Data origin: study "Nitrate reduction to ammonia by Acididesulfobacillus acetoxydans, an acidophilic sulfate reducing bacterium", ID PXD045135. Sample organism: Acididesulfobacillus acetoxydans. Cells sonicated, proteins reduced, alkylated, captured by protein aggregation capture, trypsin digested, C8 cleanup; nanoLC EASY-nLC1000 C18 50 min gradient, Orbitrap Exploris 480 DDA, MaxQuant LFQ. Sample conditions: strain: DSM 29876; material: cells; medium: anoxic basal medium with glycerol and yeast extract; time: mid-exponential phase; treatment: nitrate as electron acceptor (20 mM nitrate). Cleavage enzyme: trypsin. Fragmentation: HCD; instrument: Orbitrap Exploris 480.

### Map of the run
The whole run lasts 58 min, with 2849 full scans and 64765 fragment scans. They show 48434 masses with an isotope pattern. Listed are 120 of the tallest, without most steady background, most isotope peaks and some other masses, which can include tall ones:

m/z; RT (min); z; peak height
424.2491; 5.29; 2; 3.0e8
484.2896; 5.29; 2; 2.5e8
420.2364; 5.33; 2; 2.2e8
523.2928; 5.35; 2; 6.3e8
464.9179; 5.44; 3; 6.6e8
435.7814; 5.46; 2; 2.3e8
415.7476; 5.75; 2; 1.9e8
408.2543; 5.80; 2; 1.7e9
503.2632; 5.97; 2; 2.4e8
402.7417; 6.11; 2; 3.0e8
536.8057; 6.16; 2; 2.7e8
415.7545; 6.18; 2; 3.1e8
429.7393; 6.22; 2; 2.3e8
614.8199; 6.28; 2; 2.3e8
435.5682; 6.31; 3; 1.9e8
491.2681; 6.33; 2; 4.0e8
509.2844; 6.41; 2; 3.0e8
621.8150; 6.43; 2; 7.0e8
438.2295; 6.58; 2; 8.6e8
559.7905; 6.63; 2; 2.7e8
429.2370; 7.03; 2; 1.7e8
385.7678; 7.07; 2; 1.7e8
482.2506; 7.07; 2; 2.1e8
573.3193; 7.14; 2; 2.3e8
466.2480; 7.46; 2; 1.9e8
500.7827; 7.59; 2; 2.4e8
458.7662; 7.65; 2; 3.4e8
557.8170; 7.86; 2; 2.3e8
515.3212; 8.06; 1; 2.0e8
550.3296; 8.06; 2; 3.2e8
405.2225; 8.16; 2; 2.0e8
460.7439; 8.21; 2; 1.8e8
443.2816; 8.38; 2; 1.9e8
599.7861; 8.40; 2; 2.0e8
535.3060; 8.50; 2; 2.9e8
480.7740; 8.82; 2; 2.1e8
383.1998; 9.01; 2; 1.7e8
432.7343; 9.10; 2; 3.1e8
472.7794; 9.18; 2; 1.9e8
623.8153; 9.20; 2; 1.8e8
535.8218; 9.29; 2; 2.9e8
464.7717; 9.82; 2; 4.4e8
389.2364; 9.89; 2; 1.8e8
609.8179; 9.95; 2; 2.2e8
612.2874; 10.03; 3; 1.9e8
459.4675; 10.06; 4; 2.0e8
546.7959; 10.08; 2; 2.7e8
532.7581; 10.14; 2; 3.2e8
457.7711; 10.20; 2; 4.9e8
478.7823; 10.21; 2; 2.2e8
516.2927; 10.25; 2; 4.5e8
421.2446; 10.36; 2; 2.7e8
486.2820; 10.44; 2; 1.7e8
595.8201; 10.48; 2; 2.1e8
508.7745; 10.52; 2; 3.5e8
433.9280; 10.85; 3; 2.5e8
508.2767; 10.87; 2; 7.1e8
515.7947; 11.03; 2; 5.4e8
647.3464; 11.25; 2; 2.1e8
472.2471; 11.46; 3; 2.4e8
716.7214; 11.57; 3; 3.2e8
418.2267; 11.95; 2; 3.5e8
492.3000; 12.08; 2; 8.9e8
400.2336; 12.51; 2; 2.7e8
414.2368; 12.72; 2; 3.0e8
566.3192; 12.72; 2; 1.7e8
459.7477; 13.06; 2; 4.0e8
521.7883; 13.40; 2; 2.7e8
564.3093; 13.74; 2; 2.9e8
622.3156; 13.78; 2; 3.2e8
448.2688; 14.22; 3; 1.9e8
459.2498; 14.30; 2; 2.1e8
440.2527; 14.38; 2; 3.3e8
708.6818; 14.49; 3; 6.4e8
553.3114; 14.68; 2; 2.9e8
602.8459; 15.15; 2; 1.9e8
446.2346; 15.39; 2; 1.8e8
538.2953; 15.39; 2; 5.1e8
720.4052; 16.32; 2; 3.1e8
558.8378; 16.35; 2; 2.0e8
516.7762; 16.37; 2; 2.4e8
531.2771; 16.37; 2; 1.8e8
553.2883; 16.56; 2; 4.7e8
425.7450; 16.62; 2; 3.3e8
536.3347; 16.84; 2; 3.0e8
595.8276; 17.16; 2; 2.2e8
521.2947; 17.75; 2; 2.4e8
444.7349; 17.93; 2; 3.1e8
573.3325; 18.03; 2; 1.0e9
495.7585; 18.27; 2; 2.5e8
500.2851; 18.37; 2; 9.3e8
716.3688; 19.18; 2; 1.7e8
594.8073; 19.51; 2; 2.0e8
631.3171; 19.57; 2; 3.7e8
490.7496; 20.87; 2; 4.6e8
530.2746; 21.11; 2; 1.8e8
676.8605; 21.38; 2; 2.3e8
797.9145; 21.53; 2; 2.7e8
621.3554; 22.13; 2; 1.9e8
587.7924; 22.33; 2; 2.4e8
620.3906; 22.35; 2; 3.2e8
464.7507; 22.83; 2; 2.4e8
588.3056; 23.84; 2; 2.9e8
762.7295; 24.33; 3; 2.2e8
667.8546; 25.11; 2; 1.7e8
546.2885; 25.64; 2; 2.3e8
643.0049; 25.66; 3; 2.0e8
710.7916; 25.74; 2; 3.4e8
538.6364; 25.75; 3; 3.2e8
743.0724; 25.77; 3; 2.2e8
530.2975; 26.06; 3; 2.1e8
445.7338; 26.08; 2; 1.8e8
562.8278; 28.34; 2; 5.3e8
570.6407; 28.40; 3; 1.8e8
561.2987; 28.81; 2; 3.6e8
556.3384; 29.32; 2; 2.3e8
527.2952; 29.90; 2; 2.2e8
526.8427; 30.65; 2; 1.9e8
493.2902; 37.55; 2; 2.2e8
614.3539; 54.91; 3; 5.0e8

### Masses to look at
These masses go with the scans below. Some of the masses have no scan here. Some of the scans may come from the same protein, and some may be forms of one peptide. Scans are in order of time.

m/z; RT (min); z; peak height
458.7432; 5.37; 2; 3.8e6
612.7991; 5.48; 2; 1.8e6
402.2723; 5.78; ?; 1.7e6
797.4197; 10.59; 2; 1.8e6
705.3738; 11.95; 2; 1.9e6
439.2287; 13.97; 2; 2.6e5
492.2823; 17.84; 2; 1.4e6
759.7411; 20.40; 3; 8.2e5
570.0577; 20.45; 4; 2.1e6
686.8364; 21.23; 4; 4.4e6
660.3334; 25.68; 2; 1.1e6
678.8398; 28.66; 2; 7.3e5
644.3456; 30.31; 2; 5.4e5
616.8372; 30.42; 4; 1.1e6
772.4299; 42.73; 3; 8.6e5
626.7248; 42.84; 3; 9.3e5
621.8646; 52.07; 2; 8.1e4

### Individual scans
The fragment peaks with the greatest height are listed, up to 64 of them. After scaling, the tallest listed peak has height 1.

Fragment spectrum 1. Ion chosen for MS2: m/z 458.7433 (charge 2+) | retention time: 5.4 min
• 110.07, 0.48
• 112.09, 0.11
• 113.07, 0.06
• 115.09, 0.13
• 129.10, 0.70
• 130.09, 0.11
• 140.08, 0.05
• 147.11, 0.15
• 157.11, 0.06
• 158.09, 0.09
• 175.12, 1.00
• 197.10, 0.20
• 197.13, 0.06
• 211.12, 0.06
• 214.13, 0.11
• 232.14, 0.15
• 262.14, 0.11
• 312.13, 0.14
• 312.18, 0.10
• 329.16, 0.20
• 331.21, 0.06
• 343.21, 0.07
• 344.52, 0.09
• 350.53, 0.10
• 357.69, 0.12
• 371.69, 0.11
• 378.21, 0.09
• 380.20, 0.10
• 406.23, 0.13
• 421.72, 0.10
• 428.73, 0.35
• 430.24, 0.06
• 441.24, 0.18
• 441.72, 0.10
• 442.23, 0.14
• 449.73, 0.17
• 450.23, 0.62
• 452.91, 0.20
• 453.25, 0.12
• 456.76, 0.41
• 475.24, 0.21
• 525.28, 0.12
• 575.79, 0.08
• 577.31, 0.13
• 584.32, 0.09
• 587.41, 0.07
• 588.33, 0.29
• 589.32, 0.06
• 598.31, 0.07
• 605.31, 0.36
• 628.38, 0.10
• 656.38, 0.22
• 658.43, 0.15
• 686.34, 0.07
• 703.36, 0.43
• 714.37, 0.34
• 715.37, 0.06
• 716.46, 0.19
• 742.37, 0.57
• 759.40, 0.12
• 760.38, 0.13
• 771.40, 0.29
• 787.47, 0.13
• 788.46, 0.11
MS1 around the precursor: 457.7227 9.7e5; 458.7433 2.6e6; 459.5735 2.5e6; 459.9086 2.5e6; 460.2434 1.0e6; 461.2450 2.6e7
Matched peaks: 175.12 is y(1) +R; 312.18 is y(2) +H; 475.24 is y(3) +Y; 588.33 is y(4) +I; 703.36 is y(5) +D; 214.13 is b(2) +GR; 329.16 is b(3) +D; 605.31 is b(5) +IY; 742.37 is b(6) +H; 371.69 is b(6)++; 157.11 is y(1)-H2O; 158.09 is y(1)-NH3; 421.72 is y(6)-NH3++; 197.10 is b(2)-NH3; 312.13 is b(3)-NH3; 577.31 is a(5); 714.37 is a(6); 450.23 is prec-NH3++; 110.07 is H immonium; 112.09 is R-NH3 immonium
Match: GRDIYHR
Estimated confidence: confident
Protein: HI0933 protein (DEACI_2484, A0A8S0W406)

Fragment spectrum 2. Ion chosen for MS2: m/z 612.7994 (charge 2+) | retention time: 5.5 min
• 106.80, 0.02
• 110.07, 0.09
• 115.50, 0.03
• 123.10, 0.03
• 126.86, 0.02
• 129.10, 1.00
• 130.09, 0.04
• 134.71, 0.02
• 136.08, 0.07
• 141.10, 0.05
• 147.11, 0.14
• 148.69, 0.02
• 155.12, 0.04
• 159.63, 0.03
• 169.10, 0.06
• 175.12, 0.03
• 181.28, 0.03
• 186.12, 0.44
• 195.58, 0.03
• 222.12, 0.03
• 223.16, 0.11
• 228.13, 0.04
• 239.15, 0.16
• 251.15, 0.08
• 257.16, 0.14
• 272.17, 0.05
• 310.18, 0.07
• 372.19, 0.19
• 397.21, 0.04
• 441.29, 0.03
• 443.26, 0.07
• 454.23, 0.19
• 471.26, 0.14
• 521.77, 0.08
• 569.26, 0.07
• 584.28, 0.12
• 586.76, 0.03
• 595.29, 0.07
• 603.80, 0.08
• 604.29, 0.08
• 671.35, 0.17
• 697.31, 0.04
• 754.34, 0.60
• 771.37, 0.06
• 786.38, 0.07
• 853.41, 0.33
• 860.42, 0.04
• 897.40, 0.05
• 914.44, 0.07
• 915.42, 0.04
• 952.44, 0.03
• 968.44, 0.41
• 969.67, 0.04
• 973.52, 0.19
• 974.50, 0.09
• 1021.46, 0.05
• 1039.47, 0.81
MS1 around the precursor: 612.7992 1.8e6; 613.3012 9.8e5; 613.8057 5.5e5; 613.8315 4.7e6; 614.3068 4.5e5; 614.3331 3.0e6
Matched peaks: 147.11 is y(1) +K; 310.18 is y(2) +Y; 397.21 is y(3) +S; 454.23 is y(4) +G; 569.26 is y(5) +D; 697.31 is y(6) +Q; 754.34 is y(7) +G; 853.41 is y(8) +V; 968.44 is y(9) +D; 1039.47 is y(10) +A; 186.12 is b(2) +GK; 257.16 is b(3) +A; 372.19 is b(4) +D; 471.26 is b(5) +V; 771.37 is b(8) +GQD; 915.42 is b(10) +GS; 129.10 is y(1)-H2O; 130.09 is y(1)-NH3; 1021.46 is y(10)-H2O; 169.10 is b(2)-NH3; 239.15 is b(3)-H2O; 443.26 is a(5); 603.80 is prec-H2O++; 604.29 is prec-NH3++; 136.08 is Y immonium
Match: GKADVGQDGSYK
Estimated confidence: confident
Protein: Lipoprotein (DEACI_0822, A0A8S0W9P8)

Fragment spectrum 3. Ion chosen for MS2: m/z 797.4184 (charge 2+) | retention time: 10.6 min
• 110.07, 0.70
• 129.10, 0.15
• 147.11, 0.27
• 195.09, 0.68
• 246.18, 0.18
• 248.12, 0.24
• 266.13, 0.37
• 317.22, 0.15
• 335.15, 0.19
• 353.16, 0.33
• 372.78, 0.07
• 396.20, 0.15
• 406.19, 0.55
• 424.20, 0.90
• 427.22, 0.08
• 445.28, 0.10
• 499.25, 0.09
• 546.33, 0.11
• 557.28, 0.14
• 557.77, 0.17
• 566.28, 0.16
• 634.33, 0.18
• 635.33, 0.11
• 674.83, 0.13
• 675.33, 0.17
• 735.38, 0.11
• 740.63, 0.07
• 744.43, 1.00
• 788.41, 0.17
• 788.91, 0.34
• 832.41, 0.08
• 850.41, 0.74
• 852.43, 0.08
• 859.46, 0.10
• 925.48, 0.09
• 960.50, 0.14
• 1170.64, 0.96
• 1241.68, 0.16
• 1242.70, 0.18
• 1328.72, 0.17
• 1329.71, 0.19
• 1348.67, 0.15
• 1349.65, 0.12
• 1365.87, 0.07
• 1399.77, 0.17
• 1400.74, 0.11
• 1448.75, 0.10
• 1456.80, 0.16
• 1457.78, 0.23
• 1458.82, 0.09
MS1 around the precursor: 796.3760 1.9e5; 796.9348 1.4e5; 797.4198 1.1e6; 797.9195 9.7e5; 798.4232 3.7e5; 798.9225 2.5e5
Matched peaks: 147.11 is y(1) +K; 246.18 is y(2) +V; 317.22 is y(3) +A; 445.28 is y(4) +Q; 546.33 is y(5) +T; 744.43 is y(7) +PT; 859.46 is y(8) +D; 960.50 is y(9) +T; 1170.64 is y(11) +PL; 1241.68 is y(12) +A; 1328.72 is y(13) +S; 1399.77 is y(14) +A; 195.09 is b(2) +HG; 266.13 is b(3) +A; 353.16 is b(4) +S; 424.20 is b(5) +A; 634.33 is b(7) +PL; 735.38 is b(8) +T; 850.41 is b(9) +D; 1348.67 is b(14); 674.83 is b(14)++; 129.10 is y(1)-H2O; 248.12 is b(3)-H2O; 335.15 is b(4)-H2O; 406.19 is b(5)-H2O; 832.41 is b(9)-H2O; 566.28 is b(12)-H2O++; 396.20 is a(5); 788.41 is prec-H2O++; 788.91 is prec-NH3++; 427.22 is int PLTD; 499.25 is int PTTQA; 110.07 is H immonium; 675.33 is b(14)++ 13C; 1329.71 is y(13) 13C
Match: HGASAPLTDPTTQAVK
Estimated confidence: confident
Protein: HI0933 protein (DEACI_2484, A0A8S0W406)

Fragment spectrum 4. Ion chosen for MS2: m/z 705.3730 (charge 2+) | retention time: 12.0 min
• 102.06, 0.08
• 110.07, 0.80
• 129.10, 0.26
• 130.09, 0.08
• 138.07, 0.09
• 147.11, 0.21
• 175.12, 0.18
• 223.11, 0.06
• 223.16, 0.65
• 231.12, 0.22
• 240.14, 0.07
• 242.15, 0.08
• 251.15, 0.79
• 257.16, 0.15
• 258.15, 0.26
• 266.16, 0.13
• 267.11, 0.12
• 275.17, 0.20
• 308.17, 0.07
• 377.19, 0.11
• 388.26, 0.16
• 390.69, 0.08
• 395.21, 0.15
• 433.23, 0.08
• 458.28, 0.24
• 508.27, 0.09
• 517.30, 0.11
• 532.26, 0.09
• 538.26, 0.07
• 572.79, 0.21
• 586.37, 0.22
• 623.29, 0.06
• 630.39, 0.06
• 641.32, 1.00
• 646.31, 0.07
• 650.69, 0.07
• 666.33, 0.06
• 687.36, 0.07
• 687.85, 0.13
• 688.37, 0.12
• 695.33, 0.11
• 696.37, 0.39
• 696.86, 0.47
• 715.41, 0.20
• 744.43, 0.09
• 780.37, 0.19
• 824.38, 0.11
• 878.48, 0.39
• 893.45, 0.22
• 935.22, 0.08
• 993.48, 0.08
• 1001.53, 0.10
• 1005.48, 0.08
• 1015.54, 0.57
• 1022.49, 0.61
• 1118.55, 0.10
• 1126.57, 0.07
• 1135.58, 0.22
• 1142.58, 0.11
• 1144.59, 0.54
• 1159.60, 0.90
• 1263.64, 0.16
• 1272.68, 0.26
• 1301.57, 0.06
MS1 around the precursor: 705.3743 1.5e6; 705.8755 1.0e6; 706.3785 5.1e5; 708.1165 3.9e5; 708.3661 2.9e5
Matched peaks: 147.11 is y(1) +K; 275.17 is y(2) +Q; 388.26 is y(3) +I; 517.30 is y(4) +E; 630.39 is y(5) +L; 744.43 is y(6) +N; 1001.53 is y(8) +EQ; 1159.60 is y(10) +GT; 1272.68 is y(11) +L; 251.15 is b(2) +HL; 308.17 is b(3) +G; 538.26 is b(5) +TE; 666.33 is b(6) +Q; 780.37 is b(7) +N; 390.69 is b(7)++; 893.45 is b(8) +L; 1022.49 is b(9) +E; 1135.58 is b(10) +I; 1263.64 is b(11) +Q; 129.10 is y(1)-H2O; 130.09 is y(1)-NH3; 257.16 is y(2)-H2O; 258.15 is y(2)-NH3; 1142.58 is y(10)-NH3; 1005.48 is b(9)-NH3; 1118.55 is b(10)-NH3; 223.16 is a(2); 696.37 is prec-H2O++; 696.86 is prec-NH3++; 102.06 is E immonium; 110.07 is H immonium
Match: HLGTEQNLEIQK
Estimated confidence: confident
Protein: HI0933 protein (DEACI_2484, A0A8S0W406)
Probable co-eluting peptide: KHEHYEKPSVR, 2+, precursor 705.37. Ions: 175.12 is y(1); 266.16 is b(2); 395.21 is b(3); 458.28 is y(4); 532.26 is b(4); 586.37 is y(5); 695.33 is b(5); 715.41 is y(6); 824.38 is b(6); 878.48 is y(7); 1015.54 is y(8)

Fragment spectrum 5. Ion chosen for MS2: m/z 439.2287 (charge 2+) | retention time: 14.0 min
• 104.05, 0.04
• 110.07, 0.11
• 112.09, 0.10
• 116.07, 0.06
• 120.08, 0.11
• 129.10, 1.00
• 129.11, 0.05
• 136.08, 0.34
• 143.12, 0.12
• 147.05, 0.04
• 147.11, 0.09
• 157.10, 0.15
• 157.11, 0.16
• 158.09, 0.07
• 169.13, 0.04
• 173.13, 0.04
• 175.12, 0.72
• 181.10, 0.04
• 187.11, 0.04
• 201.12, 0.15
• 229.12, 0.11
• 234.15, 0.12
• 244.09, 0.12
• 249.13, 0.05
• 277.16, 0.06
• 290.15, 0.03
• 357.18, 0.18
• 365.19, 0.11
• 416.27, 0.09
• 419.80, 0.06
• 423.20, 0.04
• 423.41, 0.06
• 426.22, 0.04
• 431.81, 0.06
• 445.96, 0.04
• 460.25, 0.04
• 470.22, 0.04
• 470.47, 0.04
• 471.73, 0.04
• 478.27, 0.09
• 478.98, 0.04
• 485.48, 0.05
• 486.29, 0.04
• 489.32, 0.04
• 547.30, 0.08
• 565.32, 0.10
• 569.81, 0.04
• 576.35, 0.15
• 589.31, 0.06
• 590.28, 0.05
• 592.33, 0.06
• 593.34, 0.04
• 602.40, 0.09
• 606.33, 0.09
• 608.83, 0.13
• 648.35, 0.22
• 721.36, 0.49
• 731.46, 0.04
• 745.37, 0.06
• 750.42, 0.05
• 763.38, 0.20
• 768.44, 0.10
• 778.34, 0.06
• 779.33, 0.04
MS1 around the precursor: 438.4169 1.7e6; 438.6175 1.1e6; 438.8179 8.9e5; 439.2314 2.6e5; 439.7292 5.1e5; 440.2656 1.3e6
Matched peaks: 147.11 is y(1) +K; 234.15 is y(2) +S; 365.19 is y(3) +M; 478.27 is y(4) +L; 606.33 is y(5) +Q; 721.36 is y(6) +D; 589.31 is y(5)-NH3; 129.10 is a(2); 357.18 is int DQL; 104.05 is M immonium
Match: GVDQLMSK
Estimated confidence: confident
Protein: Uroporphyrinogen decarboxylase (DEACI_3311, A0A8S0WHE5)

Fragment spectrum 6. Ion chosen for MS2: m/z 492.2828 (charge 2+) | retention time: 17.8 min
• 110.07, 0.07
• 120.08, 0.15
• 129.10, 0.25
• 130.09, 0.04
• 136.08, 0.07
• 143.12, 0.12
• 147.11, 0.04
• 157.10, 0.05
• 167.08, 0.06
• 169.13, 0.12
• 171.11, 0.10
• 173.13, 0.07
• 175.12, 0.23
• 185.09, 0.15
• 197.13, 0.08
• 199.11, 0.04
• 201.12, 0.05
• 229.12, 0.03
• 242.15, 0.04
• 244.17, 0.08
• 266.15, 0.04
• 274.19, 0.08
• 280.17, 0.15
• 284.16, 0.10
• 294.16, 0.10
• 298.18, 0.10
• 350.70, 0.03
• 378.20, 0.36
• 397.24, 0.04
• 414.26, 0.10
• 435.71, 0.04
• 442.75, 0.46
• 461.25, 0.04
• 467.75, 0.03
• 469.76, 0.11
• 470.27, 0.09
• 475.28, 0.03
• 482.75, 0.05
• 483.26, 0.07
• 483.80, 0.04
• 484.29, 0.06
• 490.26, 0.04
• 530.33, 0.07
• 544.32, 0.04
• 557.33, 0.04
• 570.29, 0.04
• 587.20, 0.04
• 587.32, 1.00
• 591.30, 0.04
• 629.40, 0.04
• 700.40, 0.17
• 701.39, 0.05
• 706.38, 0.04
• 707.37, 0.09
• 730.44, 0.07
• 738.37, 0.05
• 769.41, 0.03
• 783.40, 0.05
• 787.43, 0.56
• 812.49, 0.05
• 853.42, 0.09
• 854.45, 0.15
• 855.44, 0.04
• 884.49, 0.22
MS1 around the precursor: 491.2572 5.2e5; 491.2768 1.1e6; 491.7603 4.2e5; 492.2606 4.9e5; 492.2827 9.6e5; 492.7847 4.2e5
Matched peaks: 175.12 is y(1) +R; 274.19 is y(2) +V; 490.26 is y(4) +SE; 587.32 is y(5) +P; 294.16 is y(5)++; 700.40 is y(6) +L; 350.70 is y(6)++; 787.43 is y(7) +S; 884.49 is y(8) +P; 442.75 is y(8)++; 197.13 is b(2) +VP; 284.16 is b(3) +S; 397.24 is b(4) +L; 570.29 is y(5)-NH3; 266.15 is b(3)-H2O; 169.13 is a(2); 157.10 is int PS-CO; 167.08 is int PS-H2O; 173.13 is int SL-CO; 185.09 is int PS; 201.12 is int SL; 229.12 is int EV; 280.17 is int PSL-H2O; 298.18 is int PSL
Match: VPSLPSEVR
Estimated confidence: confident
Protein: Lipoprotein (DEACI_0822, A0A8S0W9P8)

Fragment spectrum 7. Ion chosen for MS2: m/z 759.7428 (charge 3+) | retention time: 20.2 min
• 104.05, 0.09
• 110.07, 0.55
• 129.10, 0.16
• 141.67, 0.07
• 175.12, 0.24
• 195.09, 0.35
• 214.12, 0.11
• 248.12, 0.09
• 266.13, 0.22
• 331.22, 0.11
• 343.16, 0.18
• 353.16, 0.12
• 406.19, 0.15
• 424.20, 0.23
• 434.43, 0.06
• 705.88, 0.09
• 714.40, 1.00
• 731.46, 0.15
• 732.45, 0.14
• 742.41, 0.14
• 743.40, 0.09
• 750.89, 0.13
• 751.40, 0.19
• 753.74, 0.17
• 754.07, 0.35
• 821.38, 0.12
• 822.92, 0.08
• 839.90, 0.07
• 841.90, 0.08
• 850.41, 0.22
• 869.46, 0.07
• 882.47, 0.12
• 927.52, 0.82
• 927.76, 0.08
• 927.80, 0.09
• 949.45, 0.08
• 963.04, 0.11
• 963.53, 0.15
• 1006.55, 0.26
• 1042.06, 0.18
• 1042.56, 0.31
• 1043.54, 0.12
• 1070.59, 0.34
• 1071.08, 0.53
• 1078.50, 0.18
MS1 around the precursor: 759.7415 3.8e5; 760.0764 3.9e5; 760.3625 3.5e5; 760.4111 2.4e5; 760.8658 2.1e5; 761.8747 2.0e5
Relative to scan 3, this peptide measures about 683.38 Da heavier. Recurring here: scan 3's b(2), b(3), b(4), b(5) and b(9).
Matched peaks: 175.12 is y(1) +R; 331.22 is y(2) +R; 714.40 is y(12)++; 927.52 is y(16)++; 963.04 is y(17)++ +A; 1006.55 is y(18)++ +S; 1042.06 is y(19)++ +A; 1070.59 is y(20)++ +G; 195.09 is b(2) +HG; 266.13 is b(3) +A; 353.16 is b(4) +S; 424.20 is b(5) +A; 850.41 is b(9); 705.88 is y(12)-NH3++; 248.12 is b(3)-H2O; 406.19 is b(5)-H2O; 1043.54 is b(20)-NH3++; 753.74 is prec-H2O+++; 754.07 is prec-NH3+++; 110.07 is H immonium; 963.53 is y(17)++ 13C; 1042.56 is y(19)++ 13C; 1071.08 is y(20)++ 13C
Match: HGASAPLTDPTTQAVKEIERR
Estimated confidence: probable
Protein: HI0933 protein (DEACI_2484, A0A8S0W406)

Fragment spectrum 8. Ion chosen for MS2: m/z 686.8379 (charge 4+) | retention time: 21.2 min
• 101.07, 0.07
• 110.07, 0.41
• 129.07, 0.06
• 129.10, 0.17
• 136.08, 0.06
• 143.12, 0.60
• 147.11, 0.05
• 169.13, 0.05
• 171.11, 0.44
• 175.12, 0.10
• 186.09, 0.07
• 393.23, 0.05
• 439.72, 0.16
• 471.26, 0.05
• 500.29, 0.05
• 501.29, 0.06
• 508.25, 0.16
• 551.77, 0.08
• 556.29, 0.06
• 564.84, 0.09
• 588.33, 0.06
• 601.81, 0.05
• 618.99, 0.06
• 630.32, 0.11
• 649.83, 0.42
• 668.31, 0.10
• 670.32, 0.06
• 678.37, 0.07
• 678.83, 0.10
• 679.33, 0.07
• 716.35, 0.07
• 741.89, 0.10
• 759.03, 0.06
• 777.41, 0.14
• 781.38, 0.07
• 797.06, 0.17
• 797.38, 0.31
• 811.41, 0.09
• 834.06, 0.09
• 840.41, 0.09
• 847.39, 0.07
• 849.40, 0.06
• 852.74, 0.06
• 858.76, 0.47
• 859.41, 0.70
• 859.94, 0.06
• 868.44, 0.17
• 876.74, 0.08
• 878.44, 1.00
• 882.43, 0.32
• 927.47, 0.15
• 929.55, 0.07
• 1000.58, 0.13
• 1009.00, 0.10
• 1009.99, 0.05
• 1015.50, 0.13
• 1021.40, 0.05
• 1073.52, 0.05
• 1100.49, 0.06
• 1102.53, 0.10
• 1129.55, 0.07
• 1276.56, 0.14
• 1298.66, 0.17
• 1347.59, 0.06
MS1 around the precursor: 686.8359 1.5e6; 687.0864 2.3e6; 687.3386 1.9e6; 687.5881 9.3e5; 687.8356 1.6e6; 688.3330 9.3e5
Matched peaks: 175.12 is y(1) +R; 668.31 is y(5); 781.38 is y(6) +I; 878.44 is y(7) +P; 439.72 is y(7)++; 1015.50 is y(8) +H; 508.25 is y(8)++; 1102.53 is y(9) +S; 551.77 is y(9)++; 1298.66 is y(11) +PV; 649.83 is y(11)++; 741.89 is y(13)++ +LA; 777.41 is y(14)++ +A; 927.47 is y(16)++ +HY; 1009.00 is y(17)++ +Y; 1073.52 is y(18)++ +E; 759.03 is y(19)+++ +E; 797.06 is y(20)+++ +N; 882.43 is y(23)+++ +AGQ; 171.11 is b(2) +VA; 143.12 is a(2); 129.07 is int AG; 186.09 is int GQ; 101.07 is Q immonium; 110.07 is H immonium; 136.08 is Y immonium; 797.38 is y(20)+++ 13C
Match: VAGQNEEYHYALAPVSHPINYSER
Estimated confidence: confident
Protein: Arginine repressor (argR, A0A8S0W3Y6)

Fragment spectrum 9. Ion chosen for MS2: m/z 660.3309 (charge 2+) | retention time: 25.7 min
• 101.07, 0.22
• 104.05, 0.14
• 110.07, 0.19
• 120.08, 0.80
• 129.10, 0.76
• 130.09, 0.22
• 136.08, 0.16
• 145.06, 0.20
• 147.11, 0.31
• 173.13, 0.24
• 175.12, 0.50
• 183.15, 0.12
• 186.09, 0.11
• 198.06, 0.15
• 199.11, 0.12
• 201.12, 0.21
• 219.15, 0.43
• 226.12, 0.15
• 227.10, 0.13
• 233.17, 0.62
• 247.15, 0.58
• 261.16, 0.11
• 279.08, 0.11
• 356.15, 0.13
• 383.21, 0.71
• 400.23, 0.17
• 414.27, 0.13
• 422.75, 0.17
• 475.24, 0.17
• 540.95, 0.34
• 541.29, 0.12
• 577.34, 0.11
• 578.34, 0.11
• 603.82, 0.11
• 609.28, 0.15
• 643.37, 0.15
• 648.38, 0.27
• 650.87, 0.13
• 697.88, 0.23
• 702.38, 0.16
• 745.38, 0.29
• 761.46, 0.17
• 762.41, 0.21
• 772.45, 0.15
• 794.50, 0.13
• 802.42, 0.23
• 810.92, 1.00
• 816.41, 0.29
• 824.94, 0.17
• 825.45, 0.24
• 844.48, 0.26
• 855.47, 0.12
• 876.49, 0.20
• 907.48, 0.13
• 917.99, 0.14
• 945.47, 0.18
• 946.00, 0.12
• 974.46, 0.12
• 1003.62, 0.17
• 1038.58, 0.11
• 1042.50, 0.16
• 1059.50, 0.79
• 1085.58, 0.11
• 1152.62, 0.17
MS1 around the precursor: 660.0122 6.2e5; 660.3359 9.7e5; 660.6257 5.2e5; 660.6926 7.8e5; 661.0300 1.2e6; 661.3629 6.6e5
Matched peaks: 175.12 is y(1) +R; 475.24 is y(3) +WN; 702.38 is y(5) +NL; 816.41 is y(6) +N; 945.47 is y(7) +E; 1059.50 is y(8) +N; 261.16 is b(2) +FI; 1042.50 is y(8)-NH3; 233.17 is a(2); 120.08 is F immonium
Match: FINENNLWNR
Estimated confidence: confident
Protein: Glycerol-1-phosphate dehydrogenase [NAD(P)+] (DEACI_1455, A0A8S0WF95)
Probable co-eluting peptide: SGGQMDRIEKDIAYGPLK, 3+, precursor 660.01. Ions: 145.06 is b(2); 147.11 is y(1); 577.34 is y(5); 648.38 is y(6); 761.46 is y(7); 876.49 is y(8)

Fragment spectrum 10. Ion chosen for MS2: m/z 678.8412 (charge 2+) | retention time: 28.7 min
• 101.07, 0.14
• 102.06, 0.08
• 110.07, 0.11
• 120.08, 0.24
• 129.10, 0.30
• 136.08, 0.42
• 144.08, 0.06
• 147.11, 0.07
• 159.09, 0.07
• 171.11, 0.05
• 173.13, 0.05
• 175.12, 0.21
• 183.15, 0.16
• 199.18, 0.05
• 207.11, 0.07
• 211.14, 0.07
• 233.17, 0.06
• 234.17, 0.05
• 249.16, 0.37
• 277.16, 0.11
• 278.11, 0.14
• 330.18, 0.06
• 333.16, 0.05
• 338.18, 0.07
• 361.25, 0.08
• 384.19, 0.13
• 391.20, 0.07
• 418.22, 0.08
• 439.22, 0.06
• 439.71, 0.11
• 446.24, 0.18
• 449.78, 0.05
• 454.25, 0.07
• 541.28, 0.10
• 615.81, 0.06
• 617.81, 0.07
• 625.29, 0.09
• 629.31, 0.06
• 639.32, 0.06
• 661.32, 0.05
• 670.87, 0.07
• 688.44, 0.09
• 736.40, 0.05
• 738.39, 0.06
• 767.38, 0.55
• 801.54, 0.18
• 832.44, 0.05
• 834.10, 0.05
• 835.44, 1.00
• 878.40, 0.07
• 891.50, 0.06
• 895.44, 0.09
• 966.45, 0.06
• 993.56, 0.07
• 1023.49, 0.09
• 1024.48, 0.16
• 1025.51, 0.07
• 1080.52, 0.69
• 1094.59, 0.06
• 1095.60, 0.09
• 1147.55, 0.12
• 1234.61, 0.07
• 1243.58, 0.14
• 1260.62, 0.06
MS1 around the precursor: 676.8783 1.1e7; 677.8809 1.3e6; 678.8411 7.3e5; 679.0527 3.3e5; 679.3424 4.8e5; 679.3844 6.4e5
Matched peaks: 175.12 is y(1) +R; 625.29 is y(5); 835.44 is y(7) +PL; 418.22 is y(7)++; 1023.49 is y(9) +GM; 1080.52 is y(10) +G; 1243.58 is y(11) +Y; 277.16 is b(2) +IY; 391.20 is b(4) +GG; 249.16 is a(2); 183.15 is int PL-CO; 211.14 is int PL; 278.11 is int YGG; 661.32 is int PLSSFE; 102.06 is E immonium; 120.08 is F immonium; 136.08 is Y immonium
Match: IYGGMPLSSFER
Estimated confidence: confident
Protein: Glycoside hydrolase/deacetylase, beta/alpha-barrel (DEACI_0287, A0A8S0WVK5)
Probable co-eluting peptide: LSFVKLLPIEQPESHAAR, 3+, precursor 679.06. Ions: 454.25 is y(4); 541.28 is y(5); 688.44 is b(6); 767.38 is y(7); 895.44 is y(8); 1024.48 is y(9)

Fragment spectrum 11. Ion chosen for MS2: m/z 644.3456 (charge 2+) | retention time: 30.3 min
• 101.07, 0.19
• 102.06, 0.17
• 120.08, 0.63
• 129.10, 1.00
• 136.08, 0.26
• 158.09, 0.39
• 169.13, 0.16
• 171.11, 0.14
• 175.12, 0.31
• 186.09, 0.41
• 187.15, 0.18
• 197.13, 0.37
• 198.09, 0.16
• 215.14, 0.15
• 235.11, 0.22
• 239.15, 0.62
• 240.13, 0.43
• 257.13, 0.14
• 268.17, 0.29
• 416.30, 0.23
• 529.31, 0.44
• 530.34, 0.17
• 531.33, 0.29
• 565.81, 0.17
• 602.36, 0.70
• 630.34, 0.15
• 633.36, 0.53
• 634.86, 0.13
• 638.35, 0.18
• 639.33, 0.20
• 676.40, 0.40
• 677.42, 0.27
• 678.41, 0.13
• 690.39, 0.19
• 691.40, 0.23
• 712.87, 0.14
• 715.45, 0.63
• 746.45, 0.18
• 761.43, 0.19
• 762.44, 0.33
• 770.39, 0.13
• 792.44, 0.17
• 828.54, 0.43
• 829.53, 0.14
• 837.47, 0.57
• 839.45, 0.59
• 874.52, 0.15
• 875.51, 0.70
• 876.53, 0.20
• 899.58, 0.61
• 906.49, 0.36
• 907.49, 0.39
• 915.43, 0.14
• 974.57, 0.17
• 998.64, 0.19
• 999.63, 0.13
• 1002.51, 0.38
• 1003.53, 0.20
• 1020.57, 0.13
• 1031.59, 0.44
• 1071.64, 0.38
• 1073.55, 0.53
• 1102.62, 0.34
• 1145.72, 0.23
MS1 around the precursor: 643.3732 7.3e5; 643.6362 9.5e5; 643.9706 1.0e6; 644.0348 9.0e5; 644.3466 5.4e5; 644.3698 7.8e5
Matched peaks: 175.12 is y(1) +R; 529.31 is y(5); 839.45 is y(7) +YF; 1002.51 is y(8) +Y; 1073.55 is y(9) +A; 215.14 is b(2) +LT; 158.09 is y(1)-NH3; 197.13 is b(2)-H2O; 268.17 is b(3)-H2O; 187.15 is a(2); 120.08 is F immonium; 136.08 is Y immonium
Match: LTAYYFPLGSR
Estimated confidence: confident
Protein: Lipoprotein (DEACI_0822, A0A8S0W9P8)
Probable co-eluting peptide: QKPTNSEFVALLADKLR, 3+, precursor 644.03. Ions: 416.30 is y(3); 531.33 is y(4); 602.36 is y(5); 715.45 is y(6); 828.54 is y(7); 899.58 is y(8); 998.64 is y(9); 1145.72 is y(10)

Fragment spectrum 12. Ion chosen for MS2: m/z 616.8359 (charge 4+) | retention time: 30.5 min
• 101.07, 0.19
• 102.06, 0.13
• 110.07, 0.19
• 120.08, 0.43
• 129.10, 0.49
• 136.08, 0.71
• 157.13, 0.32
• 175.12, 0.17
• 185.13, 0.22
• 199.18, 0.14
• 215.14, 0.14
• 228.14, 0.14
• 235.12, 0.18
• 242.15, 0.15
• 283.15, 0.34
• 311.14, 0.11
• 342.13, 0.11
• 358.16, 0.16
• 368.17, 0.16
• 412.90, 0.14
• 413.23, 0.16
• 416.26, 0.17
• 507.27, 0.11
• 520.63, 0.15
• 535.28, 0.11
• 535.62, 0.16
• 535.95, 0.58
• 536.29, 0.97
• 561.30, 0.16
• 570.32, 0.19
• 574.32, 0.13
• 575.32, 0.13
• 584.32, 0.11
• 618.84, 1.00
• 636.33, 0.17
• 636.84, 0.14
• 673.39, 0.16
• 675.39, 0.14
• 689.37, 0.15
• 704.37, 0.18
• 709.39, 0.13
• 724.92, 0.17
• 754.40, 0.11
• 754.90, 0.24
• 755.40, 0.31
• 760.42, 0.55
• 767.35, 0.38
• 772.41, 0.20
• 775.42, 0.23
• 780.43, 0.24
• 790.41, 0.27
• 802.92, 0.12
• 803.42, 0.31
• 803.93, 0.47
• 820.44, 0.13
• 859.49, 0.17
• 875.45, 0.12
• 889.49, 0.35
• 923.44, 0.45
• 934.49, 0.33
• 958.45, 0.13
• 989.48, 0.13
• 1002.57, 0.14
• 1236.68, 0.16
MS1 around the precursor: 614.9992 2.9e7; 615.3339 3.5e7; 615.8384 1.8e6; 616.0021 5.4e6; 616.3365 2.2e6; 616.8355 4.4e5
Matched peaks: 175.12 is y(1) +R; 755.40 is y(13)++; 934.49 is y(16)++ +TQE; 242.15 is b(2) +IQ; 875.45 is b(15)++; 101.07 is Q immonium; 102.06 is E immonium; 110.07 is H immonium
Match: IQELITQEAVHTQEELADKLR
Estimated confidence: probable
Protein: Arginine repressor (argR, A0A8S0W3Y6)
Probable co-eluting peptide: ALYDLPDEAVSVQAVEK, 3+, precursor 616.32. Ions: 185.13 is b(2); 574.32 is y(5); 673.39 is y(6); 760.42 is y(7); 859.49 is y(8)

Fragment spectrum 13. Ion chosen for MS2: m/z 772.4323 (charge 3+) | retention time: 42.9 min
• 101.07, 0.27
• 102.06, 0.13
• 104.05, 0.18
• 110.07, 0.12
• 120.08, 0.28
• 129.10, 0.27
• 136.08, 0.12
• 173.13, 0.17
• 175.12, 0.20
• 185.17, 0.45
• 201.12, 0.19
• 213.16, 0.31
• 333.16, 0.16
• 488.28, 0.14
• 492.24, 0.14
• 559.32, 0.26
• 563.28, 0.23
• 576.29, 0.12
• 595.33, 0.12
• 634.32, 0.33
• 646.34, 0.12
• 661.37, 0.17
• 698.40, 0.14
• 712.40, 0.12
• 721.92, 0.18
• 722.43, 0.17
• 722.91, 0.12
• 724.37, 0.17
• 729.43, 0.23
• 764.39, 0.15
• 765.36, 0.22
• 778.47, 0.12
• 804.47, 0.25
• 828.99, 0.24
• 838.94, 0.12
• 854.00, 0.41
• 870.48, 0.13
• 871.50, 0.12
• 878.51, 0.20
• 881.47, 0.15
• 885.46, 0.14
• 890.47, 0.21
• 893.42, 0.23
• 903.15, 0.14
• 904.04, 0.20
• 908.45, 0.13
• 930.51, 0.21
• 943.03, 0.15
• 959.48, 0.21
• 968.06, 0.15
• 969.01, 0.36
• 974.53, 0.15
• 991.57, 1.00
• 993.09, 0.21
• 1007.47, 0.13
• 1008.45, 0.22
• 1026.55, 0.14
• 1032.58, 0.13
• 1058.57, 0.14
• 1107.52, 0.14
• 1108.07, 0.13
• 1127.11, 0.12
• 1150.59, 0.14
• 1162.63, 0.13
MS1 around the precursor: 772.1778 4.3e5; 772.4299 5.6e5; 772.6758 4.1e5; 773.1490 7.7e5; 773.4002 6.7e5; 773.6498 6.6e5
Matched peaks: no ion series assigned
Match: unassigned
Part of the spectrum fits: LIHTSGDPSLEEVVALRPEAVAAGLAALER, 4+, precursor 771.92. Ions: 175.12 is y(1); 488.28 is y(4); 724.37 is b(7); 729.43 is y(7); 871.50 is y(9); 908.45 is b(9)

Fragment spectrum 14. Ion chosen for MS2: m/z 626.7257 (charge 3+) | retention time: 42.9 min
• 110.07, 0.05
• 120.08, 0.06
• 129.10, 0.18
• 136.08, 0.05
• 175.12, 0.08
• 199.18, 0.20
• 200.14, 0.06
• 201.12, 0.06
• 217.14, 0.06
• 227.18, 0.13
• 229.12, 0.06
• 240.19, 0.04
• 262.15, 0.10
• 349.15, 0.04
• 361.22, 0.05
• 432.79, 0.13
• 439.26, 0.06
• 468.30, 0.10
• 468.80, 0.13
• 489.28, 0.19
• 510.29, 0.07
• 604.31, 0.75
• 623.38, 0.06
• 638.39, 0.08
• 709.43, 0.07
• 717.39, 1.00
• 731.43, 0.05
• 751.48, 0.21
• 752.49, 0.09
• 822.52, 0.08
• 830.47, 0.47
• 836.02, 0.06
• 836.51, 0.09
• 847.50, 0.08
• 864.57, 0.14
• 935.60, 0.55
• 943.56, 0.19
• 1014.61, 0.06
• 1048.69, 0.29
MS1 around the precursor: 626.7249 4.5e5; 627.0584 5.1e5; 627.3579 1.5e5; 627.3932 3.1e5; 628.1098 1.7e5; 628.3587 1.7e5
Matched peaks: 175.12 is y(1) +R; 262.15 is y(2) +S; 361.22 is y(3) +V; 489.28 is y(4) +Q; 604.31 is y(5) +D; 717.39 is y(6) +L; 830.47 is y(7) +L; 943.56 is y(8) +L; 1014.61 is y(9) +A; 227.18 is b(2) +IL; 751.48 is b(7); 864.57 is b(8) +L; 432.79 is b(8)++; 935.60 is b(9) +A; 468.30 is b(9)++; 1048.69 is b(10) +L; 199.18 is a(2); 200.14 is int AK; 201.12 is int ID-CO; 229.12 is int ID; 439.26 is int PIDL
Match: ILAKPIDLALLLDQVSR
Estimated confidence: confident
Protein: Stage 0 sporulation protein A homolog (DEACI_0843, A0A8S0W511)

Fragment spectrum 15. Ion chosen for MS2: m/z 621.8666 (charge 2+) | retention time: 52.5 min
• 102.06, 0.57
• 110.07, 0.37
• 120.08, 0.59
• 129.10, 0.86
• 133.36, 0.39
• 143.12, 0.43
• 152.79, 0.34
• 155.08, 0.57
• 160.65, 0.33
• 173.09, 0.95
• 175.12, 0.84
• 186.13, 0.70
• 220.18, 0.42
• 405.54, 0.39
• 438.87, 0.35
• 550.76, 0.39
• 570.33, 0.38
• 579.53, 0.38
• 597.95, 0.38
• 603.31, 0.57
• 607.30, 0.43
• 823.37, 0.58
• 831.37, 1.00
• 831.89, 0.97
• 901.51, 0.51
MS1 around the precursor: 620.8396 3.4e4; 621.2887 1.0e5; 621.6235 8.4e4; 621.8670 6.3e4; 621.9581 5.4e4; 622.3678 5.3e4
Matched peaks: no ion series assigned
Match: unidentified

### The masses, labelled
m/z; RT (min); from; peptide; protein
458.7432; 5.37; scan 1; GRDIYHR; HI0933 protein (A0A8S0W406)
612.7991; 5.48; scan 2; GKADVGQDGSYK; Lipoprotein (A0A8S0W9P8)
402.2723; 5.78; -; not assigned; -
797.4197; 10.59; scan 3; HGASAPLTDPTTQAVK; HI0933 protein (A0A8S0W406)
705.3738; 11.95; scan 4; HLGTEQNLEIQK; HI0933 protein (A0A8S0W406)
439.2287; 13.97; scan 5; GVDQLMSK; Uroporphyrinogen decarboxylase (A0A8S0WHE5)
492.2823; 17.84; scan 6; VPSLPSEVR; Lipoprotein (A0A8S0W9P8)
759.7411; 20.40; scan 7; HGASAPLTDPTTQAVKEIERR; HI0933 protein (A0A8S0W406)
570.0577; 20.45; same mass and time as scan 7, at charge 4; HGASAPLTDPTTQAVKEIERR; HI0933 protein (A0A8S0W406)
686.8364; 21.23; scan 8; VAGQNEEYHYALAPVSHPINYSER; argR
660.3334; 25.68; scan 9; FINENNLWNR; Glycerol-1-phosphate dehydrogenase [NAD(P)+] (A0A8S0WF95)
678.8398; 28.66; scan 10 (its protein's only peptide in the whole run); IYGGMPLSSFER; Glycoside hydrolase/deacetylase, beta/alpha-barrel (A0A8S0WVK5) (rests on one peptide)
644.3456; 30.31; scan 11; LTAYYFPLGSR; Lipoprotein (A0A8S0W9P8)
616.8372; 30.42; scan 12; IQELITQEAVHTQEELADKLR; argR
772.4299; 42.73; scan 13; not assigned; -
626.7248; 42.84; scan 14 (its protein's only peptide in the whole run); ILAKPIDLALLLDQVSR; Stage 0 sporulation protein A homolog (A0A8S0W511) (rests on one peptide)
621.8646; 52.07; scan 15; not assigned; -

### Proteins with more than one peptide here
- Scans 1, 3, 4 and 7: 4 peptides of HI0933 protein (DEACI_2484, A0A8S0W406). These scans cover residues 36-42, 120-140 and 155-166 of its 479 residues.
- Scans 2, 6 and 11: 3 peptides of Lipoprotein (DEACI_0822, A0A8S0W9P8). These scans cover residues 105-113, 124-134 and 146-157 of its 282 residues.
- Scans 8 and 12: 2 peptides of Arginine repressor (argR, A0A8S0W3Y6). These scans cover residues 9-29 and 52-75 of its 150 residues.